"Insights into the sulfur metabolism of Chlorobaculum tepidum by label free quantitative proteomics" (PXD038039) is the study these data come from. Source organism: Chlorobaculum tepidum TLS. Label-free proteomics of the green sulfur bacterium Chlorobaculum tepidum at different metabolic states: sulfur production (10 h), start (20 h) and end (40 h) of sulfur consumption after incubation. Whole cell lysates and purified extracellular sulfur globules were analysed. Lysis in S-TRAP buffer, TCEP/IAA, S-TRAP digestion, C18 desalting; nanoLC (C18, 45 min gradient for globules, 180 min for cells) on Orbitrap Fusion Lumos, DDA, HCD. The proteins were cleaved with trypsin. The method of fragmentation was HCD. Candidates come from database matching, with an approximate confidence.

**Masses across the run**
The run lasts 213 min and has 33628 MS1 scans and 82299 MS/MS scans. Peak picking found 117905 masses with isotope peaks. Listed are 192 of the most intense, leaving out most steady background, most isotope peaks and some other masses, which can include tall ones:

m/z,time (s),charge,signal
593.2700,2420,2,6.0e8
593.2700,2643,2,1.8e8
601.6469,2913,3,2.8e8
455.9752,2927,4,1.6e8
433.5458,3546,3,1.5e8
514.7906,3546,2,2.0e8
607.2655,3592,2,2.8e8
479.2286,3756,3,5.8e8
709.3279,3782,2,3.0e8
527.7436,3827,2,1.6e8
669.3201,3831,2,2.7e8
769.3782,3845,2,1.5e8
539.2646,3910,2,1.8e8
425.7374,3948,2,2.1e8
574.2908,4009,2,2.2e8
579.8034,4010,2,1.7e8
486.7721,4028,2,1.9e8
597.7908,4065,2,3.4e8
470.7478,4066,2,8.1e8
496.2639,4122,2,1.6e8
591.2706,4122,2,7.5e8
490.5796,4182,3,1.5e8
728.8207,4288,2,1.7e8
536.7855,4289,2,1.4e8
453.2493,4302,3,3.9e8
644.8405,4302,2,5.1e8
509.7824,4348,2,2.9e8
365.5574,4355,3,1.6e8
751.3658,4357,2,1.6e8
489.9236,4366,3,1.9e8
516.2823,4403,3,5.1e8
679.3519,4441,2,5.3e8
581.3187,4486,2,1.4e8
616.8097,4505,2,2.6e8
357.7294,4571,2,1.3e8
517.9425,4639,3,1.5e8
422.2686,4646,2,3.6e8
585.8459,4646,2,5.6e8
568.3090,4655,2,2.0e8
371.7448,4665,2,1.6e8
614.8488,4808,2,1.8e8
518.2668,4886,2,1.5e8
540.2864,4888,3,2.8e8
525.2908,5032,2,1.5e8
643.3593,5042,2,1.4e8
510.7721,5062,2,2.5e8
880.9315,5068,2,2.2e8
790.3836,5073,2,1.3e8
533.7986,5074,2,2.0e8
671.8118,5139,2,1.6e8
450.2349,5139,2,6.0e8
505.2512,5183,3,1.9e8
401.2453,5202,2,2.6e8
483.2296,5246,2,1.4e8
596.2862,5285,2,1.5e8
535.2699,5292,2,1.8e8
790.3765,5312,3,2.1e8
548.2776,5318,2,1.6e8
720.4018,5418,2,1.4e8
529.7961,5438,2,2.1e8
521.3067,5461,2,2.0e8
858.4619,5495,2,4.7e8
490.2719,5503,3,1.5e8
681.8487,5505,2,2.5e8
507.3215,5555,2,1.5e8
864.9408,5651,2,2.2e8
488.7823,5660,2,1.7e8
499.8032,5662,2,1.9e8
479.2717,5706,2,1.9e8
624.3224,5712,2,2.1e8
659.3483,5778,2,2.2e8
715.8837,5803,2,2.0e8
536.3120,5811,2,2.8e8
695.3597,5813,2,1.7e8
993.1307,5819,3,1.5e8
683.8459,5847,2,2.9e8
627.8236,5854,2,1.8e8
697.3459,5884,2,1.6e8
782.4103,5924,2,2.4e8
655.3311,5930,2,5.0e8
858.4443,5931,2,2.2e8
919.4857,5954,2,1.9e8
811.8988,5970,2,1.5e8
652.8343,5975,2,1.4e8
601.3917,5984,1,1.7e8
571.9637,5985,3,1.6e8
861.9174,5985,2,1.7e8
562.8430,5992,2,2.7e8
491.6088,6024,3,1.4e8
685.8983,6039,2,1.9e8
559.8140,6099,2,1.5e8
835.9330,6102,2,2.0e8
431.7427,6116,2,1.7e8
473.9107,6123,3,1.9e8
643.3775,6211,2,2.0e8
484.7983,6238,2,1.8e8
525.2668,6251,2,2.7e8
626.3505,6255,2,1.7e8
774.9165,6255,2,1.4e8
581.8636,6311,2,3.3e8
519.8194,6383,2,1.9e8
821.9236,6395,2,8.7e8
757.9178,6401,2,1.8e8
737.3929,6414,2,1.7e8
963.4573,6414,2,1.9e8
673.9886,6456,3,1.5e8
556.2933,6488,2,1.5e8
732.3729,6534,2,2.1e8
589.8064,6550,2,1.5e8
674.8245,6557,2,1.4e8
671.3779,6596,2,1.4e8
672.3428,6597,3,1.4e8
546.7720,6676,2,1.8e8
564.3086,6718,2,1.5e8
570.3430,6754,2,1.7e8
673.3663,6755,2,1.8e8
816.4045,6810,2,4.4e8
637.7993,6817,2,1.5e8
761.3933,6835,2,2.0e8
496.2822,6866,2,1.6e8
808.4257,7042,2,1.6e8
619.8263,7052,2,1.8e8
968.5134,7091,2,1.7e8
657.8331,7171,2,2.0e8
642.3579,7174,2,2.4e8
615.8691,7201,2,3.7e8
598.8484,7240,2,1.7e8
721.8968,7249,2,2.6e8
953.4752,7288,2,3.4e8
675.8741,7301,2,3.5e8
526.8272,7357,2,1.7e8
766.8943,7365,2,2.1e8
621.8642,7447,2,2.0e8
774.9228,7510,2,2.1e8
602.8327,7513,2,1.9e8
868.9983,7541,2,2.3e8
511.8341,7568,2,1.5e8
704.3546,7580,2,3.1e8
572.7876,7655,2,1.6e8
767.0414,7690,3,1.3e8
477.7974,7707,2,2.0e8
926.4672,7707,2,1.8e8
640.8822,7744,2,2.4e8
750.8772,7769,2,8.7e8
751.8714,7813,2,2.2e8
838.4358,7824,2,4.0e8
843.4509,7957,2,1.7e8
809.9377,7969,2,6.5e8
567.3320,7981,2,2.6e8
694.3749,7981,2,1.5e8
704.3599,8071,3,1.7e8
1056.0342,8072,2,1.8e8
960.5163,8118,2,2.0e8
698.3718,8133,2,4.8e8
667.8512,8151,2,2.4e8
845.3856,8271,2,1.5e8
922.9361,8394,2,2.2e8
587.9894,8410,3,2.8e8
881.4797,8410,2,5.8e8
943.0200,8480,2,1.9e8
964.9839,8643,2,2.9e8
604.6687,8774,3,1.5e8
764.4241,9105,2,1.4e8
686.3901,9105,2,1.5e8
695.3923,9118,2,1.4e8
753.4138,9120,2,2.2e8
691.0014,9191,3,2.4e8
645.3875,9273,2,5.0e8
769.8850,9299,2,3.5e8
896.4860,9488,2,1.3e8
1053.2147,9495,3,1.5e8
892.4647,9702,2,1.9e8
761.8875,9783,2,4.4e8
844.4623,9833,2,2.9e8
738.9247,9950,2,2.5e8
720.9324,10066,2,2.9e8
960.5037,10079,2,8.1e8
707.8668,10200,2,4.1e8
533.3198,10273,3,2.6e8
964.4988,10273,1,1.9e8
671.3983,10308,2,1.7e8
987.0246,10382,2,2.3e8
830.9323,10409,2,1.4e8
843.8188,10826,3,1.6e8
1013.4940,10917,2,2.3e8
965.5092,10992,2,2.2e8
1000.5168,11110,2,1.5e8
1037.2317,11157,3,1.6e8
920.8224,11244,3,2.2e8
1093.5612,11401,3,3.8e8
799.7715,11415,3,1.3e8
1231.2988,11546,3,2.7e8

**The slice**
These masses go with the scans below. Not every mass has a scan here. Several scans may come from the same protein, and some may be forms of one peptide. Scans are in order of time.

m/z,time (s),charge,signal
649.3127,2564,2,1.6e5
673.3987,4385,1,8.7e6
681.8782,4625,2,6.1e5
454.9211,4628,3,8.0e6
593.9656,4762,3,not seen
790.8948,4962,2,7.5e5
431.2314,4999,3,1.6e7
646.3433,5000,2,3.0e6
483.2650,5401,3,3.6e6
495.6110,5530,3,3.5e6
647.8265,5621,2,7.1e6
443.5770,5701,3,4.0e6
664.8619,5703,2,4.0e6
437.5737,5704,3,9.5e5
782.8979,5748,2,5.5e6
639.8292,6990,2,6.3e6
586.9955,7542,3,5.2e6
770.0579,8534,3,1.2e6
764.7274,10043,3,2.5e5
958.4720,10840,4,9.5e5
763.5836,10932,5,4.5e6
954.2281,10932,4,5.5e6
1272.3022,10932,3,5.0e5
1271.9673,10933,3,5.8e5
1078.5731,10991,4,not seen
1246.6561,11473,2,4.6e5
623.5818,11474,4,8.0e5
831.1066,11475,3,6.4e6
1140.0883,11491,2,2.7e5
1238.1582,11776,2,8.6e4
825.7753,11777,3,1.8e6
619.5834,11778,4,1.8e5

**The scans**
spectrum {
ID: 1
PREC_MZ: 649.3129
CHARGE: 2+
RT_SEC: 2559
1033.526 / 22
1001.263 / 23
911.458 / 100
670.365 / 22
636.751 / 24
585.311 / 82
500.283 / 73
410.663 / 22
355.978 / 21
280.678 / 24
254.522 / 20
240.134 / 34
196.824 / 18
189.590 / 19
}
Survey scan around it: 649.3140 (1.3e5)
Fragment ions: [(240.134, "b2+"), (500.283, "y4+"), (911.458, "y8+")]
Ranking: {"(pyro)-QKM(ox)PAQDPVER": 0.90}

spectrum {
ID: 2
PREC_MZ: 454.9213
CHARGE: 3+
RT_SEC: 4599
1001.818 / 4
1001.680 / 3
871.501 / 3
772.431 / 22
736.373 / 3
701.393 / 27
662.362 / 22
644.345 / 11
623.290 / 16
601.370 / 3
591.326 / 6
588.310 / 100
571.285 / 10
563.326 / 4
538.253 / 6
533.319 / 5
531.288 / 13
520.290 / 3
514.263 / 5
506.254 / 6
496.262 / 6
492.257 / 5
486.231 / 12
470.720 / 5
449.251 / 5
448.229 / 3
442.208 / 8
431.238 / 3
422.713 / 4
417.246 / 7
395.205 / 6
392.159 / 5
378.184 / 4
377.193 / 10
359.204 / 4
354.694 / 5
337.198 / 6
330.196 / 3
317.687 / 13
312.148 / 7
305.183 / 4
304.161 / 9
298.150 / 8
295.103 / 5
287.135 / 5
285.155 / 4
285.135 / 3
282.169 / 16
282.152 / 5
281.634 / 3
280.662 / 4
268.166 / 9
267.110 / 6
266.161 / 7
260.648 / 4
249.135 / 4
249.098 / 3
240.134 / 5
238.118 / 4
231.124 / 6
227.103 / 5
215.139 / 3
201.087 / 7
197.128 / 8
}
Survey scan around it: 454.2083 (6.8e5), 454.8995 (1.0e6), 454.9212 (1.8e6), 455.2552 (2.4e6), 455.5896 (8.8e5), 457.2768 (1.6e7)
Fragment ions: [(197.128, "int. PV"), (227.103, "int. EP"), (238.118, "b4-NH3++"), (249.098, "int. HE-H2O"), (249.135, "b2-NH3+"), (266.161, "b2+"), (267.110, "int. HE"), (268.166, "int. PVA"), (285.155, "int. IGN"), (287.135, "y2-NH3+"), (304.161, "y2+"), (377.193, "b3-H2O+"), (395.205, "b3+"), (417.246, "y3+"), (492.257, "b4+"), (514.263, "y4-NH3+"), (531.288, "y4+"), (563.326, "a5+"), (571.285, "y5-NH3+"), (588.310, "y5+"), (591.326, "b5+"), (644.345, "b6-H2O+"), (662.362, "b6+"), (701.393, "y6+"), (772.431, "y7+"), (871.501, "y8+")]
Ranking: {"KHEPVAIGNLER": 0.99}

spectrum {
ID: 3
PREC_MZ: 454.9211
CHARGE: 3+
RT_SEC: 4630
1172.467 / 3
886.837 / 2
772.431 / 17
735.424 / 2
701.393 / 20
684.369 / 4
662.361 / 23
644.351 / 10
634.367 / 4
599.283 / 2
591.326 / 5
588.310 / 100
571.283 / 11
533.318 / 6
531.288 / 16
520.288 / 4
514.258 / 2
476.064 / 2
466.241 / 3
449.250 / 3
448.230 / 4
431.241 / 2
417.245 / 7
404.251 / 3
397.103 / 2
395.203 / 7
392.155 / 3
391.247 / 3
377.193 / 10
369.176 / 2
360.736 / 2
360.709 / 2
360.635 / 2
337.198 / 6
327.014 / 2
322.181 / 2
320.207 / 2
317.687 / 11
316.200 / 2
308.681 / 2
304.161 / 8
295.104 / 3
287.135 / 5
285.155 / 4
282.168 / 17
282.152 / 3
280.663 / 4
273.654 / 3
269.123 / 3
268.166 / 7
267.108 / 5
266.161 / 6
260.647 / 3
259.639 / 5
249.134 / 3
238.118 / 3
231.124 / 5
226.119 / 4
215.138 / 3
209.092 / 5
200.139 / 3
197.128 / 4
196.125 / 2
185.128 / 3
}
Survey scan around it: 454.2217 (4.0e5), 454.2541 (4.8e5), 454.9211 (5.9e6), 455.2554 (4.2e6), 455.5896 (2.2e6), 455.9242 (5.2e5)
Same precursor as scan 2. Shared peaks include scan 2's b5+, b6+, y2+, y3+, y4+, y5+, y6+ and y7+.
Fragment ions: [(185.128, "int. AI"), (197.128, "int. PV"), (238.118, "b4-NH3++"), (249.134, "b2-NH3+"), (266.161, "b2+"), (267.108, "int. HE"), (268.166, "int. PVA"), (285.155, "int. IGN"), (287.135, "y2-NH3+"), (304.161, "y2+"), (377.193, "b3-H2O+"), (395.203, "b3+"), (417.245, "y3+"), (449.250, "parent-NH3+++"), (514.258, "y4-NH3+"), (531.288, "y4+"), (571.283, "y5-NH3+"), (588.310, "y5+"), (591.326, "b5+"), (634.367, "a6+"), (644.351, "b6-H2O+"), (662.361, "b6+"), (684.369, "y6-NH3+"), (701.393, "y6+"), (772.431, "y7+")]
Ranking: {"KHEPVAIGNLER": 0.99}

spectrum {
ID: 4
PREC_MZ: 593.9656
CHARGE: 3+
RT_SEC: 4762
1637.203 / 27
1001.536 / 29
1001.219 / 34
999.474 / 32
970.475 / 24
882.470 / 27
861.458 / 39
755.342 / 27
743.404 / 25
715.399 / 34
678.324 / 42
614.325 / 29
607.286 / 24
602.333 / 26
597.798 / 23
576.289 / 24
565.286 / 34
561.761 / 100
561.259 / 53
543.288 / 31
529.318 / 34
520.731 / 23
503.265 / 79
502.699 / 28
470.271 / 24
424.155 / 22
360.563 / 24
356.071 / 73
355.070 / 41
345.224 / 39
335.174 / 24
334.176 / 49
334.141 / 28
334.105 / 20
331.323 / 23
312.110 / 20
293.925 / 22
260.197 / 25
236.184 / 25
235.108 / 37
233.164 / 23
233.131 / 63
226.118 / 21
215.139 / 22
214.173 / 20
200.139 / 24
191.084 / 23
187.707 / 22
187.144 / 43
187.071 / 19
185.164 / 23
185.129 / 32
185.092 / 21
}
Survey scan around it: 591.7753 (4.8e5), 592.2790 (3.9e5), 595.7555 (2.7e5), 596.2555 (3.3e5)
Fragment ions: [(345.224, "y3+"), (470.271, "b5+"), (543.288, "y5-CH4SO+"), (607.286, "y5+"), (614.325, "y6-CH4SO+"), (678.324, "y6+")]
Ranking: {"GKNVAVFGGGNTAM(ox)DAVR": 0.90}

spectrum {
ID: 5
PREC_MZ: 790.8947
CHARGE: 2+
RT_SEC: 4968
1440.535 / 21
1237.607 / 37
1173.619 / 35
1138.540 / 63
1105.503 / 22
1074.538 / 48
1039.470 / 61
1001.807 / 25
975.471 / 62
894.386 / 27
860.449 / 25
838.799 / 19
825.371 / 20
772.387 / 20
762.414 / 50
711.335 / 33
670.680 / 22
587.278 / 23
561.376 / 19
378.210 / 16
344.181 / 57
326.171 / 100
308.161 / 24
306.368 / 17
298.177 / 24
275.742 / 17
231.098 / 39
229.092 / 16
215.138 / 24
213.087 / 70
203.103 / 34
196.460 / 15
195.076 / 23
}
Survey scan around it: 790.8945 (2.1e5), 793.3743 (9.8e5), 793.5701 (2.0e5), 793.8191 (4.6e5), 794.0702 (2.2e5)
Fragment ions: [(203.103, "a2+"), (213.087, "b2-H2O+"), (215.138, "int. TI"), (231.098, "b2+"), (326.171, "b3-H2O+"), (344.181, "b3+"), (711.335, "y6+"), (825.371, "y7+"), (860.449, "y8-CH4SO+"), (975.471, "y9-CH4SO+"), (1039.470, "y9+"), (1074.538, "y10-CH4SO+"), (1138.540, "y10+"), (1237.607, "y11+")]
Ranking: {"ETIVVDVNTM(ox)QTSK": 0.90}

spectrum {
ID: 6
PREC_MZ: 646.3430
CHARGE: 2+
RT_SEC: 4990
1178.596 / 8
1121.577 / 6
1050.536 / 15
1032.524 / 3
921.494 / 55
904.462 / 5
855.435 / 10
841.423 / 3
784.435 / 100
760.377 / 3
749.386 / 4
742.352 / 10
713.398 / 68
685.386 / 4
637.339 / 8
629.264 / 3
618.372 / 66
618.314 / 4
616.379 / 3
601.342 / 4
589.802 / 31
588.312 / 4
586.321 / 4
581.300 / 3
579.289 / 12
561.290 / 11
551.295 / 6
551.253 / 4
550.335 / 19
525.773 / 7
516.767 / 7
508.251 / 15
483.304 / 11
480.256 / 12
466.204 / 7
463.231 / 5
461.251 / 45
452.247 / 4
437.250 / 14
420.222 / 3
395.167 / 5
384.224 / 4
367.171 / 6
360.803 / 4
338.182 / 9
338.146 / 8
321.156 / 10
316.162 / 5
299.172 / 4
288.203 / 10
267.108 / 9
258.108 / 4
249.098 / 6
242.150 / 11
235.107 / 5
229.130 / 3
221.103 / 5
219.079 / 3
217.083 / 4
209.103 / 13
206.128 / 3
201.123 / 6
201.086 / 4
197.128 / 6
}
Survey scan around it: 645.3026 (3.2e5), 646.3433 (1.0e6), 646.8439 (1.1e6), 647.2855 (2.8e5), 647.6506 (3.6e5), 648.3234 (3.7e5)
Fragment ions: [(201.086, "int. AE"), (209.103, "int. HA"), (235.107, "int. AY"), (242.150, "b3+"), (249.098, "int. EH-H2O"), (258.108, "int. GAE"), (267.108, "int. EH"), (321.156, "y2-NH3+"), (338.146, "int. AEH"), (338.182, "y2+"), (395.167, "int. GAEH"), (420.222, "y3-NH3+"), (437.250, "y3+"), (461.251, "y7++"), (480.256, "a5+"), (508.251, "b5+"), (516.767, "y8-H2O++"), (525.773, "y8++"), (550.335, "y4+"), (551.295, "a6+"), (561.290, "y9++"), (579.289, "b6+"), (589.802, "y10++"), (637.339, "parent-H2O++"), (713.398, "y5+"), (742.352, "b7+"), (784.435, "y6+"), (855.435, "b8+"), (904.462, "y7-NH3+"), (921.494, "y7+"), (1032.524, "y8-H2O+"), (1050.536, "y8+"), (1121.577, "y9+"), (1178.596, "y10+")]
Ranking: {"LGAEHAYIVYR": 0.99}

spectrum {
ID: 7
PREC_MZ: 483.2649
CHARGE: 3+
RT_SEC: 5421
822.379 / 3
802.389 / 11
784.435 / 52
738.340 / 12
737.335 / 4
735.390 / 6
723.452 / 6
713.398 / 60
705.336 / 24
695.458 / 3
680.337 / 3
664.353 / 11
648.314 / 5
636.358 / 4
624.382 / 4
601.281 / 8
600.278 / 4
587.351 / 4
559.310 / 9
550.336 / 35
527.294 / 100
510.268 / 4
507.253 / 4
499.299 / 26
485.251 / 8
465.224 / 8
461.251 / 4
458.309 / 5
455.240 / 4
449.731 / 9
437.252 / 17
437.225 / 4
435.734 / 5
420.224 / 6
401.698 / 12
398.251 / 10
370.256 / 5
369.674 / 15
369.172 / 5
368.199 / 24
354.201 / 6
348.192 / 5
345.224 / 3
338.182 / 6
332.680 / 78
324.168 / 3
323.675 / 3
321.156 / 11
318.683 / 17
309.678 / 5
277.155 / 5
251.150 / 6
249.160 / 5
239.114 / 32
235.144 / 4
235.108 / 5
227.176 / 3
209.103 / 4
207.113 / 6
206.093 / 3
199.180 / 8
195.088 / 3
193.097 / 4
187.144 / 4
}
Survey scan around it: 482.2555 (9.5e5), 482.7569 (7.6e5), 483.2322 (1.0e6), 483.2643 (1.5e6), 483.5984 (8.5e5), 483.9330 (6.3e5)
Compared with scan 6, this peptide measures about 156.10 Da heavier. Shared peaks include scan 6's y2+, y3+, y4+, y5+, y6+ and y7++. Shifted by that mass: that scan's b3+ to 398.251 (b4+ here), b5+ to 664.353 (b6+ here), b6+ to 735.390 (b7+ here).
Fragment ions: [(207.113, "int. AY-CO"), (209.103, "int. HA"), (235.108, "int. AY"), (249.160, "int. YI-CO"), (277.155, "int. YI"), (321.156, "y2-NH3+"), (323.675, "b6-H2O++"), (324.168, "b6-NH3++"), (332.680, "b6++"), (338.182, "y2+"), (348.192, "int. AYI"), (368.199, "b7++"), (370.256, "a4+"), (398.251, "b4+"), (420.224, "y3-NH3+"), (437.252, "y3+"), (449.731, "b8++"), (461.251, "y7++"), (485.251, "int. HAYI"), (499.299, "a5+"), (510.268, "b5-NH3+"), (527.294, "b5+"), (550.336, "y4+"), (636.358, "a6+"), (664.353, "b6+"), (713.398, "y5+"), (735.390, "b7+"), (784.435, "y6+")]
Ranking: {"RLGAEHAYIVYR": 0.99}

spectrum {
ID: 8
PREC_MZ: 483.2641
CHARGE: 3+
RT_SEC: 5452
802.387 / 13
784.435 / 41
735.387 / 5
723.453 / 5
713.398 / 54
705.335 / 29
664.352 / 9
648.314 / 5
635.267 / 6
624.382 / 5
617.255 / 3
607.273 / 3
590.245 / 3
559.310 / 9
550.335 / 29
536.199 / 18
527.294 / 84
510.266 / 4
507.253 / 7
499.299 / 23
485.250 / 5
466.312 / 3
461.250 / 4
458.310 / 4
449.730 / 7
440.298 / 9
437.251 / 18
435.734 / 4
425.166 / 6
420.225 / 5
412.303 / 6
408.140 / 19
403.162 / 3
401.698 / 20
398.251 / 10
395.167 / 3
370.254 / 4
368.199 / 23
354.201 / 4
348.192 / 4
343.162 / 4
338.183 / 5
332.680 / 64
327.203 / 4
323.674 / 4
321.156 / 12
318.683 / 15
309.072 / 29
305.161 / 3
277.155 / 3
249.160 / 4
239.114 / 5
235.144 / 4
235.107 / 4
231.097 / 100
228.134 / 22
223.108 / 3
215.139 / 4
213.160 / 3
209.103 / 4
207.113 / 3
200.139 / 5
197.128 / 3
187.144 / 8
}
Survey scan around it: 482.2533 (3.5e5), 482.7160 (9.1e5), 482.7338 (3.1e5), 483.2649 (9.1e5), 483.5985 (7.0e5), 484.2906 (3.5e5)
The same precursor as scan 7. Shared peaks include scan 7's b7++, b8++, y2+, y3+, y4+, y5+, y6+ and y7++.
Fragment ions: [(207.113, "int. AY-CO"), (209.103, "int. HA"), (213.160, "int. IV"), (235.107, "int. AY"), (249.160, "int. YI-CO"), (277.155, "int. YI"), (321.156, "y2-NH3+"), (323.674, "b6-H2O++"), (332.680, "b6++"), (338.183, "y2+"), (348.192, "int. AYI"), (368.199, "b7++"), (370.254, "a4+"), (395.167, "int. GAEH"), (398.251, "b4+"), (420.225, "y3-NH3+"), (437.251, "y3+"), (449.730, "b8++"), (461.250, "y7++"), (485.250, "int. HAYI"), (499.299, "a5+"), (510.266, "b5-NH3+"), (527.294, "b5+"), (550.335, "y4+"), (664.352, "b6+"), (713.398, "y5+"), (735.387, "b7+"), (784.435, "y6+")]
Ranking: {"RLGAEHAYIVYR": 0.99}

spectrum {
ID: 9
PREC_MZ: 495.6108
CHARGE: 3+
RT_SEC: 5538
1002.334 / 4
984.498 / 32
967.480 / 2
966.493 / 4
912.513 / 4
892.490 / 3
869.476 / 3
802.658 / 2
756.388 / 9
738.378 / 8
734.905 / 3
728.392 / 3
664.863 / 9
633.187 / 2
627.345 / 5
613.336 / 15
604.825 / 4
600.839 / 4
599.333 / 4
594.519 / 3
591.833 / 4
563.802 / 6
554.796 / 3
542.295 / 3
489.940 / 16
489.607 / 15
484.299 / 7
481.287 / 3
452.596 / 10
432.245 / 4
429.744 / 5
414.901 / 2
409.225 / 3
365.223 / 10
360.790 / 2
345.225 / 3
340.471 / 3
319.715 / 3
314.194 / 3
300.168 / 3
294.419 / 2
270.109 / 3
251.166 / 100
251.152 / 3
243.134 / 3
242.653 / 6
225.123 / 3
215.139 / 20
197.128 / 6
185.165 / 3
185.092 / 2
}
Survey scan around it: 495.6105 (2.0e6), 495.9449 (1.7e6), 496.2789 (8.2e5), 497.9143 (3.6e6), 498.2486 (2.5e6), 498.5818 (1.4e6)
Fragment ions: [(215.139, "a2+"), (225.123, "b2-H2O+"), (242.653, "y4-NH3++"), (243.134, "b2+"), (251.166, "y4++"), (300.168, "y5-NH3++"), (314.194, "y2-NH3+"), (365.223, "y6++"), (414.901, "y10+++"), (429.744, "y7++"), (452.596, "y11+++"), (484.299, "y4-NH3+"), (489.607, "parent-H2O+++"), (489.940, "parent-NH3+++"), (563.802, "y9-NH3++"), (613.336, "y10-NH3++"), (627.345, "b5+"), (728.392, "a6+"), (738.378, "b6-H2O+"), (756.388, "b6+"), (869.476, "b7+"), (966.493, "b8-H2O+"), (967.480, "b8-NH3+"), (984.498, "b8+")]
Ranking: {"EIVREELDGLRR": 0.90}

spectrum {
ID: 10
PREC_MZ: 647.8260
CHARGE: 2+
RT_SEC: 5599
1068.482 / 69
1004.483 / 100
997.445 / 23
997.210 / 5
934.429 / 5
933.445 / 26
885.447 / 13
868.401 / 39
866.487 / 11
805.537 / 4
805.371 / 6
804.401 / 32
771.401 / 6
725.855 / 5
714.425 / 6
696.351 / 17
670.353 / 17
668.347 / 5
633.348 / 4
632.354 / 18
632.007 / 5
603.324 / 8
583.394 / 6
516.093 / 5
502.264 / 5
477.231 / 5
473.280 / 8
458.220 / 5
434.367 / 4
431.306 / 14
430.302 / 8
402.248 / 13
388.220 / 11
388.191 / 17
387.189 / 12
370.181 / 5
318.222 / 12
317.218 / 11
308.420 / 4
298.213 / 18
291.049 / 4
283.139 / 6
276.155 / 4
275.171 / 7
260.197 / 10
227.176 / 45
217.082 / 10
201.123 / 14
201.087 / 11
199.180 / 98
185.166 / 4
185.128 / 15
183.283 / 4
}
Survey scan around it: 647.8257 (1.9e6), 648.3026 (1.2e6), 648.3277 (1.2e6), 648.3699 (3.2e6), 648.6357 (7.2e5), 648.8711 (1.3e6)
Fragment ions: [(199.180, "a2+"), (227.176, "b2+"), (298.213, "b3+"), (402.248, "y4+"), (632.354, "y6-CH4SO+"), (696.351, "y6+"), (804.401, "y8-CH4SO+"), (868.401, "y8+"), (933.445, "y9-CH4SO+"), (997.445, "y9+"), (1004.483, "y10-CH4SO+"), (1068.482, "y10+")]
Ranking: {"LIAEGDFM(ox)GAVR": 0.90}
Probable co-eluting peptide: ALLINTPANPSGK [z=2] - b2+ 185.128, y4+ 388.220, y5+ 502.264, y7+ 670.353, y8+ 771.401, y9+ 885.447

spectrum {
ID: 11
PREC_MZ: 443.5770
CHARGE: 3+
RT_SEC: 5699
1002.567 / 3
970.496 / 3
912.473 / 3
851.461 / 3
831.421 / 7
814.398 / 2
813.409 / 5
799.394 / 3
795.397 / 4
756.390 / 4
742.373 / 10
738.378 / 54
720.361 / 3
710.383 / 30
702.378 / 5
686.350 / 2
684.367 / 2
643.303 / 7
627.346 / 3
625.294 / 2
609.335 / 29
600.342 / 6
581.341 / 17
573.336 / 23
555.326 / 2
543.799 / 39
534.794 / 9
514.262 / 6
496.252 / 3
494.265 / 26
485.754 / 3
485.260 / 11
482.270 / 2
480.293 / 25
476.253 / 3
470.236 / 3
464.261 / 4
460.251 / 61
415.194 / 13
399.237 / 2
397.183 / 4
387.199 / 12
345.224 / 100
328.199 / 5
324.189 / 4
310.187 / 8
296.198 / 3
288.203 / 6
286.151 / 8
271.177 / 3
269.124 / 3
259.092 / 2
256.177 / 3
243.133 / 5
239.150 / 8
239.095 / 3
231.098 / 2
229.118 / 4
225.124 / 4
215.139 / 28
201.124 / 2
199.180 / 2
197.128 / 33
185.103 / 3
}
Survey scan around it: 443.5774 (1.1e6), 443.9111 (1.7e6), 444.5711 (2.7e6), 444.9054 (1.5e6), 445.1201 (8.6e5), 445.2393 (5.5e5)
Against scan 9, this peptide measures about 156.10 Da lighter. The peaks in common include scan 9's b2+, b5+ and b6+.
Fragment ions: [(201.124, "int. LD-CO"), (215.139, "a2+"), (225.124, "b2-H2O+"), (229.118, "int. LD"), (231.098, "int. EE-CO"), (243.133, "b2+"), (256.177, "int. VR"), (259.092, "int. EE"), (271.177, "y2-NH3+"), (286.151, "int. RE"), (288.203, "y2+"), (324.189, "b3-H2O+"), (328.199, "y3-NH3+"), (345.224, "y3+"), (397.183, "int. REE-H2O"), (415.194, "int. REE"), (460.251, "y4+"), (480.293, "b4-H2O+"), (485.260, "y8-H2O++"), (485.754, "y8-NH3++"), (494.265, "y8++"), (514.262, "int. VREE"), (534.794, "y9-H2O++"), (543.799, "y9++"), (555.326, "y5-H2O+"), (573.336, "y5+"), (600.342, "y10++"), (609.335, "b5-H2O+"), (627.346, "b5+"), (684.367, "y6-H2O+"), (702.378, "y6+"), (738.378, "b6-H2O+"), (756.390, "b6+"), (813.409, "y7-H2O+"), (814.398, "y7-NH3+"), (831.421, "y7+"), (851.461, "b7-H2O+"), (970.496, "y8-NH3+")]
Ranking: {"EIVREELDGLR": 0.99}

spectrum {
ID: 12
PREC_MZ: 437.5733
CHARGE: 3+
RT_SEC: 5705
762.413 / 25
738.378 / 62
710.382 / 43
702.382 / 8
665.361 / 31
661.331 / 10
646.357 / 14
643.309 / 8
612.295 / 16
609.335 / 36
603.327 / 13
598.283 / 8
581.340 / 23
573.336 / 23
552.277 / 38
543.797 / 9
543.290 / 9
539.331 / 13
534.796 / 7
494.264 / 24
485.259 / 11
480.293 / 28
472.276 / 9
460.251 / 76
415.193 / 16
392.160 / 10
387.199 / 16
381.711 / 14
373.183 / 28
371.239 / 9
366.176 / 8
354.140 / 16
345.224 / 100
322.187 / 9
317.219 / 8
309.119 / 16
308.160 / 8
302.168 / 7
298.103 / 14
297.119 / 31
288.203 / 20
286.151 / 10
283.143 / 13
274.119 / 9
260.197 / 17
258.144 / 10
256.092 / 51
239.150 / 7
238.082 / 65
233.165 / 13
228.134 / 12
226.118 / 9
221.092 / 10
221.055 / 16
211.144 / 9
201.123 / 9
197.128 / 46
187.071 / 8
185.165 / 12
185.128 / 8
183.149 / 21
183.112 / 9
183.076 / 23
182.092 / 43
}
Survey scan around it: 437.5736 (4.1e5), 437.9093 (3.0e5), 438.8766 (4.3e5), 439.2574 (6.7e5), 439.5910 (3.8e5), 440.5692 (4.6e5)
Compared with scan 11, this peptide measures about 18.01 Da lighter. The peaks in common include scan 11's y2+, y3+, y4+, y5+, y6+, y8++ and y9++. Shifted by that mass: that scan's b5+ to 609.335, b6+ to 738.378.
Fragment ions: [(197.128, "a2+"), (288.203, "y2+"), (345.224, "y3+"), (415.193, "int. REE"), (460.251, "y4+"), (480.293, "b4+"), (485.259, "y8-H2O++"), (494.264, "y8++"), (534.796, "y9-H2O++"), (543.797, "y9++"), (573.336, "y5+"), (581.340, "a5+"), (609.335, "b5+"), (702.382, "y6+"), (710.382, "a6+"), (738.378, "b6+")]
Ranking: {"(pyro)-EIVREELDGLR": 0.65}

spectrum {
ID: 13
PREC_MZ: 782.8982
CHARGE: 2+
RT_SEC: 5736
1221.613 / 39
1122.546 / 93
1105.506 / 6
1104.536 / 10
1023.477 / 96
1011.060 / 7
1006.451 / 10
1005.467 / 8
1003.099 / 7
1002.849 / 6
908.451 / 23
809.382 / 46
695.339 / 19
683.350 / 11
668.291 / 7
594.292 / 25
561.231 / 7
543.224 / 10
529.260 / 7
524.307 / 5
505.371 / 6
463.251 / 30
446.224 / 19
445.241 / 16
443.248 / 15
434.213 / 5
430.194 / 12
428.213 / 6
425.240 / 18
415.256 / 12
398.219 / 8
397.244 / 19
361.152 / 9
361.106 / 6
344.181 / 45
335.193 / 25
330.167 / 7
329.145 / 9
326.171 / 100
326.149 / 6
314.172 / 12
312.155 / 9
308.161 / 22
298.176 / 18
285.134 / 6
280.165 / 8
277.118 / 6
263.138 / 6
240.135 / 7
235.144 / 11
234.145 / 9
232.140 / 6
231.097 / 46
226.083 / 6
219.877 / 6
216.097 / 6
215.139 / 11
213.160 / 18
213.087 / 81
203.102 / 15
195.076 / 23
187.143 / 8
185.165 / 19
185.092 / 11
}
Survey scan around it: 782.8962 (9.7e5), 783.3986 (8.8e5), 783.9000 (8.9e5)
Against scan 5, the neutral mass is about 15.99 Da lighter. The peaks in common include scan 5's b2+ and b3+. Moved by the same mass: scan 5's y6+ to 695.339, y7+ to 809.382, y9+ to 1023.477, y10+ to 1122.546, y11+ to 1221.613.
Fragment ions: [(185.165, "int. IV-CO"), (187.143, "int. TI-CO"), (203.102, "a2+"), (213.087, "b2-H2O+"), (213.160, "int. IV"), (215.139, "int. TI"), (216.097, "int. NT"), (231.097, "b2+"), (234.145, "y2+"), (314.172, "int. VVD"), (326.171, "b3-H2O+"), (329.145, "int. DVN"), (335.193, "y3+"), (344.181, "b3+"), (361.152, "int. TMQ"), (415.256, "a4+"), (425.240, "b4-H2O+"), (428.213, "int. VDVN"), (430.194, "int. DVNT"), (443.248, "b4+"), (445.241, "y4-H2O+"), (446.224, "y4-NH3+"), (463.251, "y4+"), (524.307, "b5-H2O+"), (594.292, "y5+"), (695.339, "y6+"), (809.382, "y7+"), (908.451, "y8+"), (1005.467, "y9-H2O+"), (1006.451, "y9-NH3+"), (1023.477, "y9+"), (1104.536, "y10-H2O+"), (1122.546, "y10+"), (1221.613, "y11+")]
Ranking: {"ETIVVDVNTMQTSK": 0.99}

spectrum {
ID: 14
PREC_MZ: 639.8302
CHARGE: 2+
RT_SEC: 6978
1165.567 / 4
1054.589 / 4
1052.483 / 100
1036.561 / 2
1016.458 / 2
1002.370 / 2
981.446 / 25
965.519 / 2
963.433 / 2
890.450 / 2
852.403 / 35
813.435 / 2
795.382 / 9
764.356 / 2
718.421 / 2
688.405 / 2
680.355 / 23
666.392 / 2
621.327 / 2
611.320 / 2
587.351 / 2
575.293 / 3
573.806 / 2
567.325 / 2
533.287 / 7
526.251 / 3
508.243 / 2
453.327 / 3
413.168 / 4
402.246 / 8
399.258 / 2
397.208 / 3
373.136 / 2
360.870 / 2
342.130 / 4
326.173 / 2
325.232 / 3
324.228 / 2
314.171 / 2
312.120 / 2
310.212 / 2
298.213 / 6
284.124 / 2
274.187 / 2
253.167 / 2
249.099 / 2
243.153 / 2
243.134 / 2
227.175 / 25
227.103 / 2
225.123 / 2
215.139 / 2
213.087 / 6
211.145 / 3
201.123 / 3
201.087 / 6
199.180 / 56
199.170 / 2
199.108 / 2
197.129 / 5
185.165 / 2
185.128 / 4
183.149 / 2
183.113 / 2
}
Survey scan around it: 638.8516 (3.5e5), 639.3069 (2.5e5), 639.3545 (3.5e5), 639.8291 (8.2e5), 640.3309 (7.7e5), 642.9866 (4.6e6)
Relative to scan 10, this peptide measures about 15.99 Da lighter. Shared peaks include that scan's b2+, b3+ and y4+. Moved by the same mass: scan 10's y6+ to 680.355, y8+ to 852.403, y9+ to 981.446, y10+ to 1052.483.
Fragment ions: [(185.128, "int. IA"), (199.180, "a2+"), (201.087, "int. AE"), (227.175, "b2+"), (274.187, "y2+"), (298.213, "b3+"), (314.171, "int. IAE"), (373.136, "int. AEGD"), (402.246, "y4+"), (533.287, "y5+"), (680.355, "y6+"), (795.382, "y7+"), (852.403, "y8+"), (963.433, "y9-H2O+"), (981.446, "y9+"), (1052.483, "y10+"), (1165.567, "y11+")]
Ranking: {"LIAEGDFMGAVR": 0.99}

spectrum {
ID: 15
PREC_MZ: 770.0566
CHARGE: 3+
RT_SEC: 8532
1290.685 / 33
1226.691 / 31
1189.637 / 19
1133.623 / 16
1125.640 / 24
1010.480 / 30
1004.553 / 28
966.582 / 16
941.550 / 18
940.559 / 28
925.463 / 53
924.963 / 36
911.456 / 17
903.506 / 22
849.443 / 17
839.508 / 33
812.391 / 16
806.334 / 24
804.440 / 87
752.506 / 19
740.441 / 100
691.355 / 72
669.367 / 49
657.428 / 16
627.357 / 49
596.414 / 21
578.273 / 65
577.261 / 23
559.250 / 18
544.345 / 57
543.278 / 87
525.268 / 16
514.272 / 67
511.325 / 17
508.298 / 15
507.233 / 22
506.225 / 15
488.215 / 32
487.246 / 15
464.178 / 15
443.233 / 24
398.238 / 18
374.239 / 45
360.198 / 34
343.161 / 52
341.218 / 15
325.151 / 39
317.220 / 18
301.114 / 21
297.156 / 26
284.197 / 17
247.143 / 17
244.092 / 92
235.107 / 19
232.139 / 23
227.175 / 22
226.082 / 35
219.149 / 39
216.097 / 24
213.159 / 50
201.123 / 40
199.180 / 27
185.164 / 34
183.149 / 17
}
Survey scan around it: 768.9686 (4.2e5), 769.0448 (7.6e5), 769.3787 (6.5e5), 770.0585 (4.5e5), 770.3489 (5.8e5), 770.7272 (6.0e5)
Fragment ions: [(216.097, "a2+"), (226.082, "b2-H2O+"), (232.139, "y2+"), (244.092, "b2+"), (301.114, "int. AGGD"), (325.151, "b3-H2O+"), (343.161, "b3+"), (360.198, "y4+"), (443.233, "y5-CH4SO+"), (488.215, "b4-H2O+"), (506.225, "b4+"), (507.233, "y5+"), (514.272, "y6-CH4SO+"), (559.250, "b5-H2O+"), (577.261, "b5+"), (578.273, "y6+"), (627.357, "y7-CH4SO+"), (691.355, "y7+"), (740.441, "y8-CH4SO+"), (804.440, "y8+"), (806.334, "b8+"), (839.508, "y9-CH4SO+"), (903.506, "y9+"), (940.559, "y10-CH4SO+"), (1004.553, "y10+"), (1125.640, "y13-CH4SO+"), (1189.637, "y13+"), (1226.691, "y14-CH4SO+"), (1290.685, "y14+")]
Ranking: {"ENVYAGGDIVTGGATVILAM(ox)GAGR": 0.99}

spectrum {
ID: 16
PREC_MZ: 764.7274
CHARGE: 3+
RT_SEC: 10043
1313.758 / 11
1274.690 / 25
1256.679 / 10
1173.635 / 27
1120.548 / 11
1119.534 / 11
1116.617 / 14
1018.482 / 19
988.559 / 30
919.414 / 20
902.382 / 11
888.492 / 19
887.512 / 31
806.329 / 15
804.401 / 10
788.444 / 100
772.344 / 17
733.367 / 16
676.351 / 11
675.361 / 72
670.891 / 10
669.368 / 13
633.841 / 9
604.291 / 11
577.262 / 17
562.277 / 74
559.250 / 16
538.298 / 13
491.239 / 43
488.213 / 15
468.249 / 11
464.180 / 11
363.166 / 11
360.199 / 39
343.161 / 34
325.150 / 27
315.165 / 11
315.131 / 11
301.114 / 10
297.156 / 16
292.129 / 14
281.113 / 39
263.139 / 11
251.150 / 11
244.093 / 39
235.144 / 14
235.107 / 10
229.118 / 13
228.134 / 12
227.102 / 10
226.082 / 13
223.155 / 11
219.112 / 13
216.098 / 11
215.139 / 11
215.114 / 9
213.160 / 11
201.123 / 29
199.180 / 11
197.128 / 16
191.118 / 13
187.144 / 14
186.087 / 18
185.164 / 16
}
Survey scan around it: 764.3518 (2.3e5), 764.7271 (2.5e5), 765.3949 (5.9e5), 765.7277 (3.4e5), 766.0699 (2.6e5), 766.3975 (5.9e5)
Against scan 15, this peptide measures about 15.99 Da lighter. Recurring here: that scan's b2+, b3+, b5+, b8+ and y4+. Moved by the same mass: scan 15's y5+ to 491.239, y6+ to 562.277, y7+ to 675.361, y8+ to 788.444, y9+ to 887.512.
Fragment ions: [(185.164, "int. IV-CO"), (186.087, "int. AGG"), (201.123, "int. VT"), (213.160, "int. IV"), (215.114, "y2-NH3+"), (216.098, "a2+"), (226.082, "b2-H2O+"), (229.118, "int. DI"), (235.107, "int. YA"), (235.144, "int. VY-CO"), (244.093, "b2+"), (263.139, "int. VY"), (292.129, "int. YAG"), (301.114, "int. AGGD"), (315.165, "a3+"), (325.150, "b3-H2O+"), (343.161, "b3+"), (360.199, "y4+"), (488.213, "b4-H2O+"), (491.239, "y5+"), (559.250, "b5-H2O+"), (562.277, "y6+"), (577.262, "b5+"), (675.361, "y7+"), (788.444, "y8+"), (806.329, "b8+"), (887.512, "y9+"), (902.382, "b9-NH3+"), (919.414, "b9+"), (988.559, "y10+"), (1018.482, "b10+"), (1116.617, "y12+"), (1119.534, "b11+"), (1173.635, "y13+"), (1256.679, "y14-H2O+"), (1274.690, "y14+")]
Ranking: {"ENVYAGGDIVTGGATVILAMGAGR": 0.99}

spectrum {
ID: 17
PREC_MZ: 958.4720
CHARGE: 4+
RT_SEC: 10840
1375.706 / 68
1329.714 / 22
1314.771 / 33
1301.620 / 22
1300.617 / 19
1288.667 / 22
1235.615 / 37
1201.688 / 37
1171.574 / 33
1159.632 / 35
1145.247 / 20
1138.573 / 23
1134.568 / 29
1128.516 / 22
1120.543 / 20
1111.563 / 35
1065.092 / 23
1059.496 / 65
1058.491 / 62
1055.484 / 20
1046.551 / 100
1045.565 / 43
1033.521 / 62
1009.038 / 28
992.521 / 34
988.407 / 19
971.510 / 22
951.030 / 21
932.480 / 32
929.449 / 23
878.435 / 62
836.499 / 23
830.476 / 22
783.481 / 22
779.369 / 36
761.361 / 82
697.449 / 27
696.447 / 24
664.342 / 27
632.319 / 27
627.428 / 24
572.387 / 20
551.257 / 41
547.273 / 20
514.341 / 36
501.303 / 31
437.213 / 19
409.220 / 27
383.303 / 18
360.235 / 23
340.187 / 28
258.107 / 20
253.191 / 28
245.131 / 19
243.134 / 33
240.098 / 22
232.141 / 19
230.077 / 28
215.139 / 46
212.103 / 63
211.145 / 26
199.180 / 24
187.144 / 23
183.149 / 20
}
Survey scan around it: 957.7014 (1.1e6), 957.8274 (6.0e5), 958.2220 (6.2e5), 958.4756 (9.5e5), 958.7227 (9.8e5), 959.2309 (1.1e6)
Fragment ions: [(547.273, "y5+"), (988.407, "b8+"), (1033.521, "y9+"), (1055.484, "b18++"), (1134.568, "y10+"), (1235.615, "y11+"), (1288.667, "y23-NH3++")]
Ranking: {"EM(ox)PAREEEIHN(deam)AKEEGIEFLLLTTPLEFVGDEK": 0.40, "EM(ox)PAREEEIHNAKEEGIEFLLLTTPLEFVGDEK via the M+1 peak": 0.10}

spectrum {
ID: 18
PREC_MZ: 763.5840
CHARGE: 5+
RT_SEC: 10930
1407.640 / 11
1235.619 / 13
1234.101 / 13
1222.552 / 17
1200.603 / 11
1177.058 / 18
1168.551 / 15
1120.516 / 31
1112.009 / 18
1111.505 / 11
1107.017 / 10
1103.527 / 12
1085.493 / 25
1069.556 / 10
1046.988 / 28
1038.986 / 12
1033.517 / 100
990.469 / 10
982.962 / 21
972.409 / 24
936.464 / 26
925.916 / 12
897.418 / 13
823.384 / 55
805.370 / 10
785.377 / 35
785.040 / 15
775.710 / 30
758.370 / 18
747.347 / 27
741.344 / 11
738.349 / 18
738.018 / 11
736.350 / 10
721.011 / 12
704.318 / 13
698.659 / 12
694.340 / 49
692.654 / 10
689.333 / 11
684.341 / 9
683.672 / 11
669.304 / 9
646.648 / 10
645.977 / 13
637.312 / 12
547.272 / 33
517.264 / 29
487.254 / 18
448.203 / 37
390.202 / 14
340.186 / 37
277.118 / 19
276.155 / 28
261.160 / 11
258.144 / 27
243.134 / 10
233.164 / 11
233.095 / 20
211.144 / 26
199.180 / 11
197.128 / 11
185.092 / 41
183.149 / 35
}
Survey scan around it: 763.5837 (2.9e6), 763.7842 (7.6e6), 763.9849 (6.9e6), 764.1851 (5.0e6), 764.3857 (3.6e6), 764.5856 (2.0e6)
Fragment ions: [(183.149, "int. PL-CO"), (211.144, "int. PL"), (233.095, "a2+"), (233.164, "int. FL-CO"), (243.134, "int. EI"), (258.144, "y2-H2O+"), (261.160, "int. FL"), (276.155, "y2+"), (277.118, "int. EF"), (340.186, "int. PLE"), (390.202, "int. IEF"), (448.203, "y4+"), (487.254, "int. PLEF"), (517.264, "y9++"), (547.272, "y5+"), (694.340, "y6+"), (704.318, "b12++"), (747.347, "b19+++"), (785.040, "b20+++"), (785.377, "b20+++ M+1"), (805.370, "y7-H2O+"), (823.384, "y7+"), (925.916, "b16++"), (936.464, "y8+"), (972.409, "b8+"), (1033.517, "y9+"), (1046.988, "b18++"), (1085.493, "b9+"), (1111.505, "b19-H2O++"), (1112.009, "b19-NH3++"), (1120.516, "b19++"), (1168.551, "b20-NH3++"), (1177.058, "b20++"), (1222.552, "b10+"), (1235.619, "y11+"), (1407.640, "b12+")]
Ranking: {"EMPAREEEIHNAKEEGIEFLLLTTPLEFVGDEK": 0.99}

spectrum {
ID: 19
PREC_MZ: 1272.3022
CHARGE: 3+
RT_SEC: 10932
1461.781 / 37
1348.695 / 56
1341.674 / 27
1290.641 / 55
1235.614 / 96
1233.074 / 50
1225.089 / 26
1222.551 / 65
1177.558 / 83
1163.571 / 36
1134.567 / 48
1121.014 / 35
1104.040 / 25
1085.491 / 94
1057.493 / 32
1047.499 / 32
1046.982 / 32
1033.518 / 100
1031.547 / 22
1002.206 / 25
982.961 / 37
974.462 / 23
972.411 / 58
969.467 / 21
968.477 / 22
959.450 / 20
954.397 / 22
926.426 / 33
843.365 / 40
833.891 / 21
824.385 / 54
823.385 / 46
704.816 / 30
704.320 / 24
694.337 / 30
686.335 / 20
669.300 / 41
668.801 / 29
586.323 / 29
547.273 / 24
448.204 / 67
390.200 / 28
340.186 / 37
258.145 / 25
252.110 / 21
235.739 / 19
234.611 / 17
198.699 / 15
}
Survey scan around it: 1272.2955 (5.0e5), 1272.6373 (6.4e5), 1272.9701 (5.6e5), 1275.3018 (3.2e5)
Relative to scan 18, this peptide measures about 1.00 Da heavier. The peaks in common include that scan's b9+, b10+, y4+, y5+, y6+, y7+, y9+ and y11+. Shifted by that mass, divided by the ion's charge: that scan's b12++ to 704.816, b16++ to 926.426, b19++ to 1121.014, b20++ to 1177.558.
Fragment ions: [(258.145, "y2-H2O+"), (340.186, "int. PLE"), (390.200, "int. IEF"), (448.204, "y4+"), (547.273, "y5+"), (586.323, "int. PLEFV"), (669.300, "b11++"), (694.337, "y6+"), (704.816, "b12++"), (823.385, "y7+"), (824.385, "b14-H2O++"), (843.365, "b7+"), (926.426, "b16++"), (954.397, "b8-H2O+"), (972.411, "b8+"), (982.961, "b17++"), (1033.518, "y9+"), (1057.493, "a9+"), (1085.491, "b9+"), (1121.014, "b19++"), (1134.567, "y10+"), (1177.558, "b20++"), (1222.551, "b10+"), (1225.089, "b21-H2O++"), (1235.614, "y11+"), (1290.641, "b22++"), (1348.695, "y12+"), (1461.781, "y13+")]
Ranking: {"EMPAREEEIHN(deam)AKEEGIEFLLLTTPLEFVGDEK": 0.55}

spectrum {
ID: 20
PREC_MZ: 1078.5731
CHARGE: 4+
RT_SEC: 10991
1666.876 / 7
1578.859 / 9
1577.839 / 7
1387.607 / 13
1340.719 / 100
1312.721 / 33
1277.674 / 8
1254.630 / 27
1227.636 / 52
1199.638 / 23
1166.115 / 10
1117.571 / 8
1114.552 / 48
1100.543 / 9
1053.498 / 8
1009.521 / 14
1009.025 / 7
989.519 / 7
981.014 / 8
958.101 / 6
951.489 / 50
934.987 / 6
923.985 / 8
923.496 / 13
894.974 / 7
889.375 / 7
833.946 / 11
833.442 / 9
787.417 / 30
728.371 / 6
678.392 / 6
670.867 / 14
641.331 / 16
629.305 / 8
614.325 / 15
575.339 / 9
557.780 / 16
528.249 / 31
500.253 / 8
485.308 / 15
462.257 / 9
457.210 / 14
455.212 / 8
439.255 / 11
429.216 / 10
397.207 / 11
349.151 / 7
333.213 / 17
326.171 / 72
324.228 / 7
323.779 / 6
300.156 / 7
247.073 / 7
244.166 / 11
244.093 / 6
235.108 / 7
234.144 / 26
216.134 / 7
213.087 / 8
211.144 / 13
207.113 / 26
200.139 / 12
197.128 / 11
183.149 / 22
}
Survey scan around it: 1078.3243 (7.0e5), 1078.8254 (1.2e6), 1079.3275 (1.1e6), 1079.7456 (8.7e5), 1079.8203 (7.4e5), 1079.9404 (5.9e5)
Fragment ions: [(183.149, "int. LP-CO"), (197.128, "int. PV"), (211.144, "int. LP"), (213.087, "int. PD"), (216.134, "y2-H2O+"), (234.144, "y2+"), (247.073, "int. DM"), (300.156, "int. TTP"), (324.228, "int. ILP"), (326.171, "int. PVE"), (333.213, "y3+"), (439.255, "int. LPID"), (455.212, "int. PDIE"), (457.210, "int. PIDM"), (462.257, "y4+"), (528.249, "int. PIDMA"), (557.780, "b10++"), (575.339, "y5+"), (614.325, "b11++"), (641.331, "int. PIDMAI"), (670.867, "b12++"), (678.392, "b6+"), (787.417, "y7+"), (833.442, "b15++"), (833.946, "b15++ M+1"), (894.974, "y16++"), (923.496, "y17++"), (951.489, "b9+"), (981.014, "y18++"), (989.519, "y9+"), (1009.521, "y19++"), (1100.543, "y10-NH3+"), (1114.552, "b10+"), (1117.571, "y10+"), (1166.115, "y22++"), (1199.638, "a11+"), (1227.636, "b11+"), (1254.630, "y11+"), (1312.721, "a12+"), (1340.719, "b12+"), (1577.839, "y14+")]
Ranking: {"RPVPVEGSEYILPIDMAIISIGN(deam)GPNPLIHQTTPDIEVSK": 0.75, "RPVPVEGSEYILPIDMAIISIGNGPNPLIHQTTPDIEVSK via the M+1 peak": 0.10}

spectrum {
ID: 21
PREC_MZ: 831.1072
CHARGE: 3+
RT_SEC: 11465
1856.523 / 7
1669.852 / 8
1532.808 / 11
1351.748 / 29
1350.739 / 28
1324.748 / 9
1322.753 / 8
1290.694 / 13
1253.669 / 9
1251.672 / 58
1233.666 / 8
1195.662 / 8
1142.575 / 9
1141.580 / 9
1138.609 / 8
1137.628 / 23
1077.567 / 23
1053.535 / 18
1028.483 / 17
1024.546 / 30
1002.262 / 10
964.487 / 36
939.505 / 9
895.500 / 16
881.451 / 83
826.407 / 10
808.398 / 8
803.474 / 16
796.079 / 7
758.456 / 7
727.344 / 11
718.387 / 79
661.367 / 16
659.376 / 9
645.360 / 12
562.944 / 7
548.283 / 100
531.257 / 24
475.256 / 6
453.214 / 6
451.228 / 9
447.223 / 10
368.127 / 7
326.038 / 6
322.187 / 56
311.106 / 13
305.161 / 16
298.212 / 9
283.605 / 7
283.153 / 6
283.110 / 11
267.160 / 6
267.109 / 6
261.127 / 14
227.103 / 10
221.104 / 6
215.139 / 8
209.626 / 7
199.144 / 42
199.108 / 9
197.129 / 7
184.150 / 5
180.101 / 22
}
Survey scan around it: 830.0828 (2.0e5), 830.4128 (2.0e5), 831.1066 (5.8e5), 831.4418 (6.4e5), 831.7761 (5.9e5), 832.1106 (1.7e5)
Fragment ions: [(199.108, "int. PE-CO"), (199.144, "b2+"), (227.103, "int. PE"), (261.127, "int. LM(ox)"), (267.109, "int. HE"), (283.110, "int. M(ox)Y-CO"), (298.212, "b3+"), (305.161, "y2-NH3+"), (311.106, "int. M(ox)Y"), (322.187, "y2+"), (368.127, "int. M(ox)YG"), (447.223, "int. VFEA"), (451.228, "y3+"), (475.256, "int. VVFE"), (531.257, "y4-NH3+"), (548.283, "y4+"), (645.360, "b6+"), (661.367, "y5+"), (718.387, "y6+"), (881.451, "y7+"), (895.500, "b8+"), (964.487, "y8-CH4SO+"), (1024.546, "b9+"), (1028.483, "y8+"), (1077.567, "y9-CH4SO+"), (1137.628, "b10+"), (1141.580, "y9+"), (1142.575, "y9+ M+1"), (1233.666, "b12-H2O+"), (1251.672, "b12+"), (1322.753, "a13+"), (1350.739, "b13+"), (1351.748, "b13+ M+1"), (1532.808, "y14-CH4SO+")]
Ranking: {"VVVFEALHELGGVLM(ox)YGIPEFR": 0.99}

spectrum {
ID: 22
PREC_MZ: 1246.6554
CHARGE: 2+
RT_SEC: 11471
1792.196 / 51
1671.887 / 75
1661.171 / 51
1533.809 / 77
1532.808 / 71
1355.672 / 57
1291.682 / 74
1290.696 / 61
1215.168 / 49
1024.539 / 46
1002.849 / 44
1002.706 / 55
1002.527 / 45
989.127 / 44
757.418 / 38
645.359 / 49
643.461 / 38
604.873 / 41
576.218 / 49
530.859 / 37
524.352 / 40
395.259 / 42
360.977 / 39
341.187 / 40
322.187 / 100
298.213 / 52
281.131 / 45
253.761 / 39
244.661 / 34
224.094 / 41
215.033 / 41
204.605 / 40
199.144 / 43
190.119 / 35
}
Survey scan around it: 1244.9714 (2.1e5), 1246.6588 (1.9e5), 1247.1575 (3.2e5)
Fragment ions: [(199.144, "b2+"), (298.213, "b3+"), (322.187, "y2+"), (645.359, "b6+"), (1024.539, "b9+"), (1532.808, "y14-CH4SO+"), (1533.809, "y14-CH4SO+ M+1")]
Ranking: {"VVVFEALHELGGVLM(ox)YGIPEFR via the M+1 peak": 0.55}

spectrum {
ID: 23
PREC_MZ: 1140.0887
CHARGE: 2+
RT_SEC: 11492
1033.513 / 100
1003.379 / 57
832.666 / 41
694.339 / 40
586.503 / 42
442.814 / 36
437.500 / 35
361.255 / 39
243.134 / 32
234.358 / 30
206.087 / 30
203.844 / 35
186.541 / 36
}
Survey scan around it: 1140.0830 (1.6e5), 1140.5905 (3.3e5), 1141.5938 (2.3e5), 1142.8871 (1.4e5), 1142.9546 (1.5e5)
Fragment ions: [(694.339, "y6+"), (1033.513, "y9+")]
Ranking: {"EEGIEFLLLTTPLEFVGDEK": 0.60}

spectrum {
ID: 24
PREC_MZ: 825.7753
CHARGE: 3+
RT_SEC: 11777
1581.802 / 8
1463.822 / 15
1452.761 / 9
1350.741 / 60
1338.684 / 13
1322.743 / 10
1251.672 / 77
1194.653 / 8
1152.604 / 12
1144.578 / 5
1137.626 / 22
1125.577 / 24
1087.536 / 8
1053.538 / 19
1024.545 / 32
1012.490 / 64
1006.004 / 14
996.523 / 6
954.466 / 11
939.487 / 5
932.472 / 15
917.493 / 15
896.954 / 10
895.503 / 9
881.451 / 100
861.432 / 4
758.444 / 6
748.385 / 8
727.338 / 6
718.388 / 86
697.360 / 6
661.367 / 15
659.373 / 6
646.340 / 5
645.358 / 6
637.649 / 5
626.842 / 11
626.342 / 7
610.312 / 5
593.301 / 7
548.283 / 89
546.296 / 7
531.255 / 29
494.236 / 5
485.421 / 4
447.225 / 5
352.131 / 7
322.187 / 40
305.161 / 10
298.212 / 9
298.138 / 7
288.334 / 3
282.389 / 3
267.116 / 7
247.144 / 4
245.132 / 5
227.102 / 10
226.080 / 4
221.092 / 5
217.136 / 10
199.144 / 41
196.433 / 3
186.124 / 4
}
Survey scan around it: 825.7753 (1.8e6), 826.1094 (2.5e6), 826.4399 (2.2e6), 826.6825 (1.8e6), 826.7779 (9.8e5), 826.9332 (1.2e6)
Against scan 21, this peptide measures about 16.00 Da lighter. Recurring here: scan 21's b10+, b12+, b13+, y2+, y4+, y5+, y6+ and y7+. Moved by the same mass: that scan's y8+ to 1012.490, y9+ to 1125.577.
Fragment ions: [(199.144, "b2+"), (217.136, "int. LM-CO"), (221.092, "int. YG"), (227.102, "int. PE"), (245.132, "int. LM"), (247.144, "int. VF"), (298.212, "b3+"), (305.161, "y2-NH3+"), (322.187, "y2+"), (352.131, "int. MYG"), (447.225, "int. VFEA"), (531.255, "y4-NH3+"), (548.283, "y4+"), (626.342, "b12++"), (626.842, "b12++ M+1"), (645.358, "b6+"), (661.367, "y5+"), (718.388, "y6+"), (758.444, "b7+"), (881.451, "y7+"), (895.503, "b8+"), (1012.490, "y8+"), (1024.545, "b9+"), (1125.577, "y9+"), (1137.626, "b10+"), (1194.653, "b11+"), (1251.672, "b12+"), (1322.743, "a13+"), (1338.684, "y12+"), (1350.741, "b13+"), (1463.822, "b14+")]
Ranking: {"VVVFEALHELGGVLMYGIPEFR": 0.99}

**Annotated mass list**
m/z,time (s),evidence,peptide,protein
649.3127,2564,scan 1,(pyro)-QKM(ox)PAQDPVER,gltD-1
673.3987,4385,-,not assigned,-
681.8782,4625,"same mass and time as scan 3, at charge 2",KHEPVAIGNLER,gltD-1
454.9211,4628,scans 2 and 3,KHEPVAIGNLER,gltD-1
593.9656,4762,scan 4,GKNVAVFGGGNTAM(ox)DAVR,gltD-1
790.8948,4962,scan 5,ETIVVDVNTM(ox)QTSK,gltD-1
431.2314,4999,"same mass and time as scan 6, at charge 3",LGAEHAYIVYR,gltD-1
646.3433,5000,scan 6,LGAEHAYIVYR,gltD-1
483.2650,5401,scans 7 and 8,RLGAEHAYIVYR,gltD-1
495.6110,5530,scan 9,EIVREELDGLRR,gltD-1
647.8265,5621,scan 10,LIAEGDFM(ox)GAVR,gltD-1
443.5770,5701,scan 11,EIVREELDGLR,gltD-1
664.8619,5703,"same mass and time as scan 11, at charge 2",EIVREELDGLR,gltD-1
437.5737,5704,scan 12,(pyro)-EIVREELDGLR (uncertain),"gltD-1, if the peptide is right"
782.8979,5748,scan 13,ETIVVDVNTMQTSK,gltD-1
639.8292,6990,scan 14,LIAEGDFMGAVR,gltD-1
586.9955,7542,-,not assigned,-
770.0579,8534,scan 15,ENVYAGGDIVTGGATVILAM(ox)GAGR,gltD-1
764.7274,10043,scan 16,ENVYAGGDIVTGGATVILAMGAGR,gltD-1
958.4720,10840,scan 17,EM(ox)PAREEEIHN(deam)AKEEGIEFLLLTTPLEFVGDEK (only a guess),"gltD-1, if the peptide is right"
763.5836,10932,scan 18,EMPAREEEIHNAKEEGIEFLLLTTPLEFVGDEK,gltD-1
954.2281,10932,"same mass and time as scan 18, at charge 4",EMPAREEEIHNAKEEGIEFLLLTTPLEFVGDEK,gltD-1
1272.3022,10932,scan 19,EMPAREEEIHN(deam)AKEEGIEFLLLTTPLEFVGDEK (uncertain),"gltD-1, if the peptide is right"
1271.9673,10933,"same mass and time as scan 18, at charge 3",EMPAREEEIHNAKEEGIEFLLLTTPLEFVGDEK,gltD-1
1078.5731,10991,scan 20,RPVPVEGSEYILPIDMAIISIGN(deam)GPNPLIHQTTPDIEVSK (uncertain),gltD-1
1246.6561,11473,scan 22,VVVFEALHELGGVLM(ox)YGIPEFR via the M+1 peak (uncertain),"gltD-1, if the peptide is right"
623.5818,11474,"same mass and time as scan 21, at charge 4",VVVFEALHELGGVLM(ox)YGIPEFR,gltD-1
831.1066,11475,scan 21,VVVFEALHELGGVLM(ox)YGIPEFR,gltD-1
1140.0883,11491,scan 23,EEGIEFLLLTTPLEFVGDEK (uncertain),"gltD-1, if the peptide is right"
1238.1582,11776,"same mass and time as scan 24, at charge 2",VVVFEALHELGGVLMYGIPEFR,gltD-1
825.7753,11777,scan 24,VVVFEALHELGGVLMYGIPEFR,gltD-1
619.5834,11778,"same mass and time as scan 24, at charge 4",VVVFEALHELGGVLMYGIPEFR,gltD-1

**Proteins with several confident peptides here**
- Scans 1, 2, 3, 4, 5, 6, 7, 8, 9, 10, 11, 13, 14, 15, 16, 18, 20, 21 and 24: 13 peptides of Glutamate synthase, small subunit (gltD-1, Q8KF59). These scans cover residues 6-16, 63-74, 105-116, 164-185, 189-200, 282-299, 303-314, 319-351, 374-413 and 415-452 of its 472 residues. Scans 12, 17, 19, 22 and 23 may belong here too.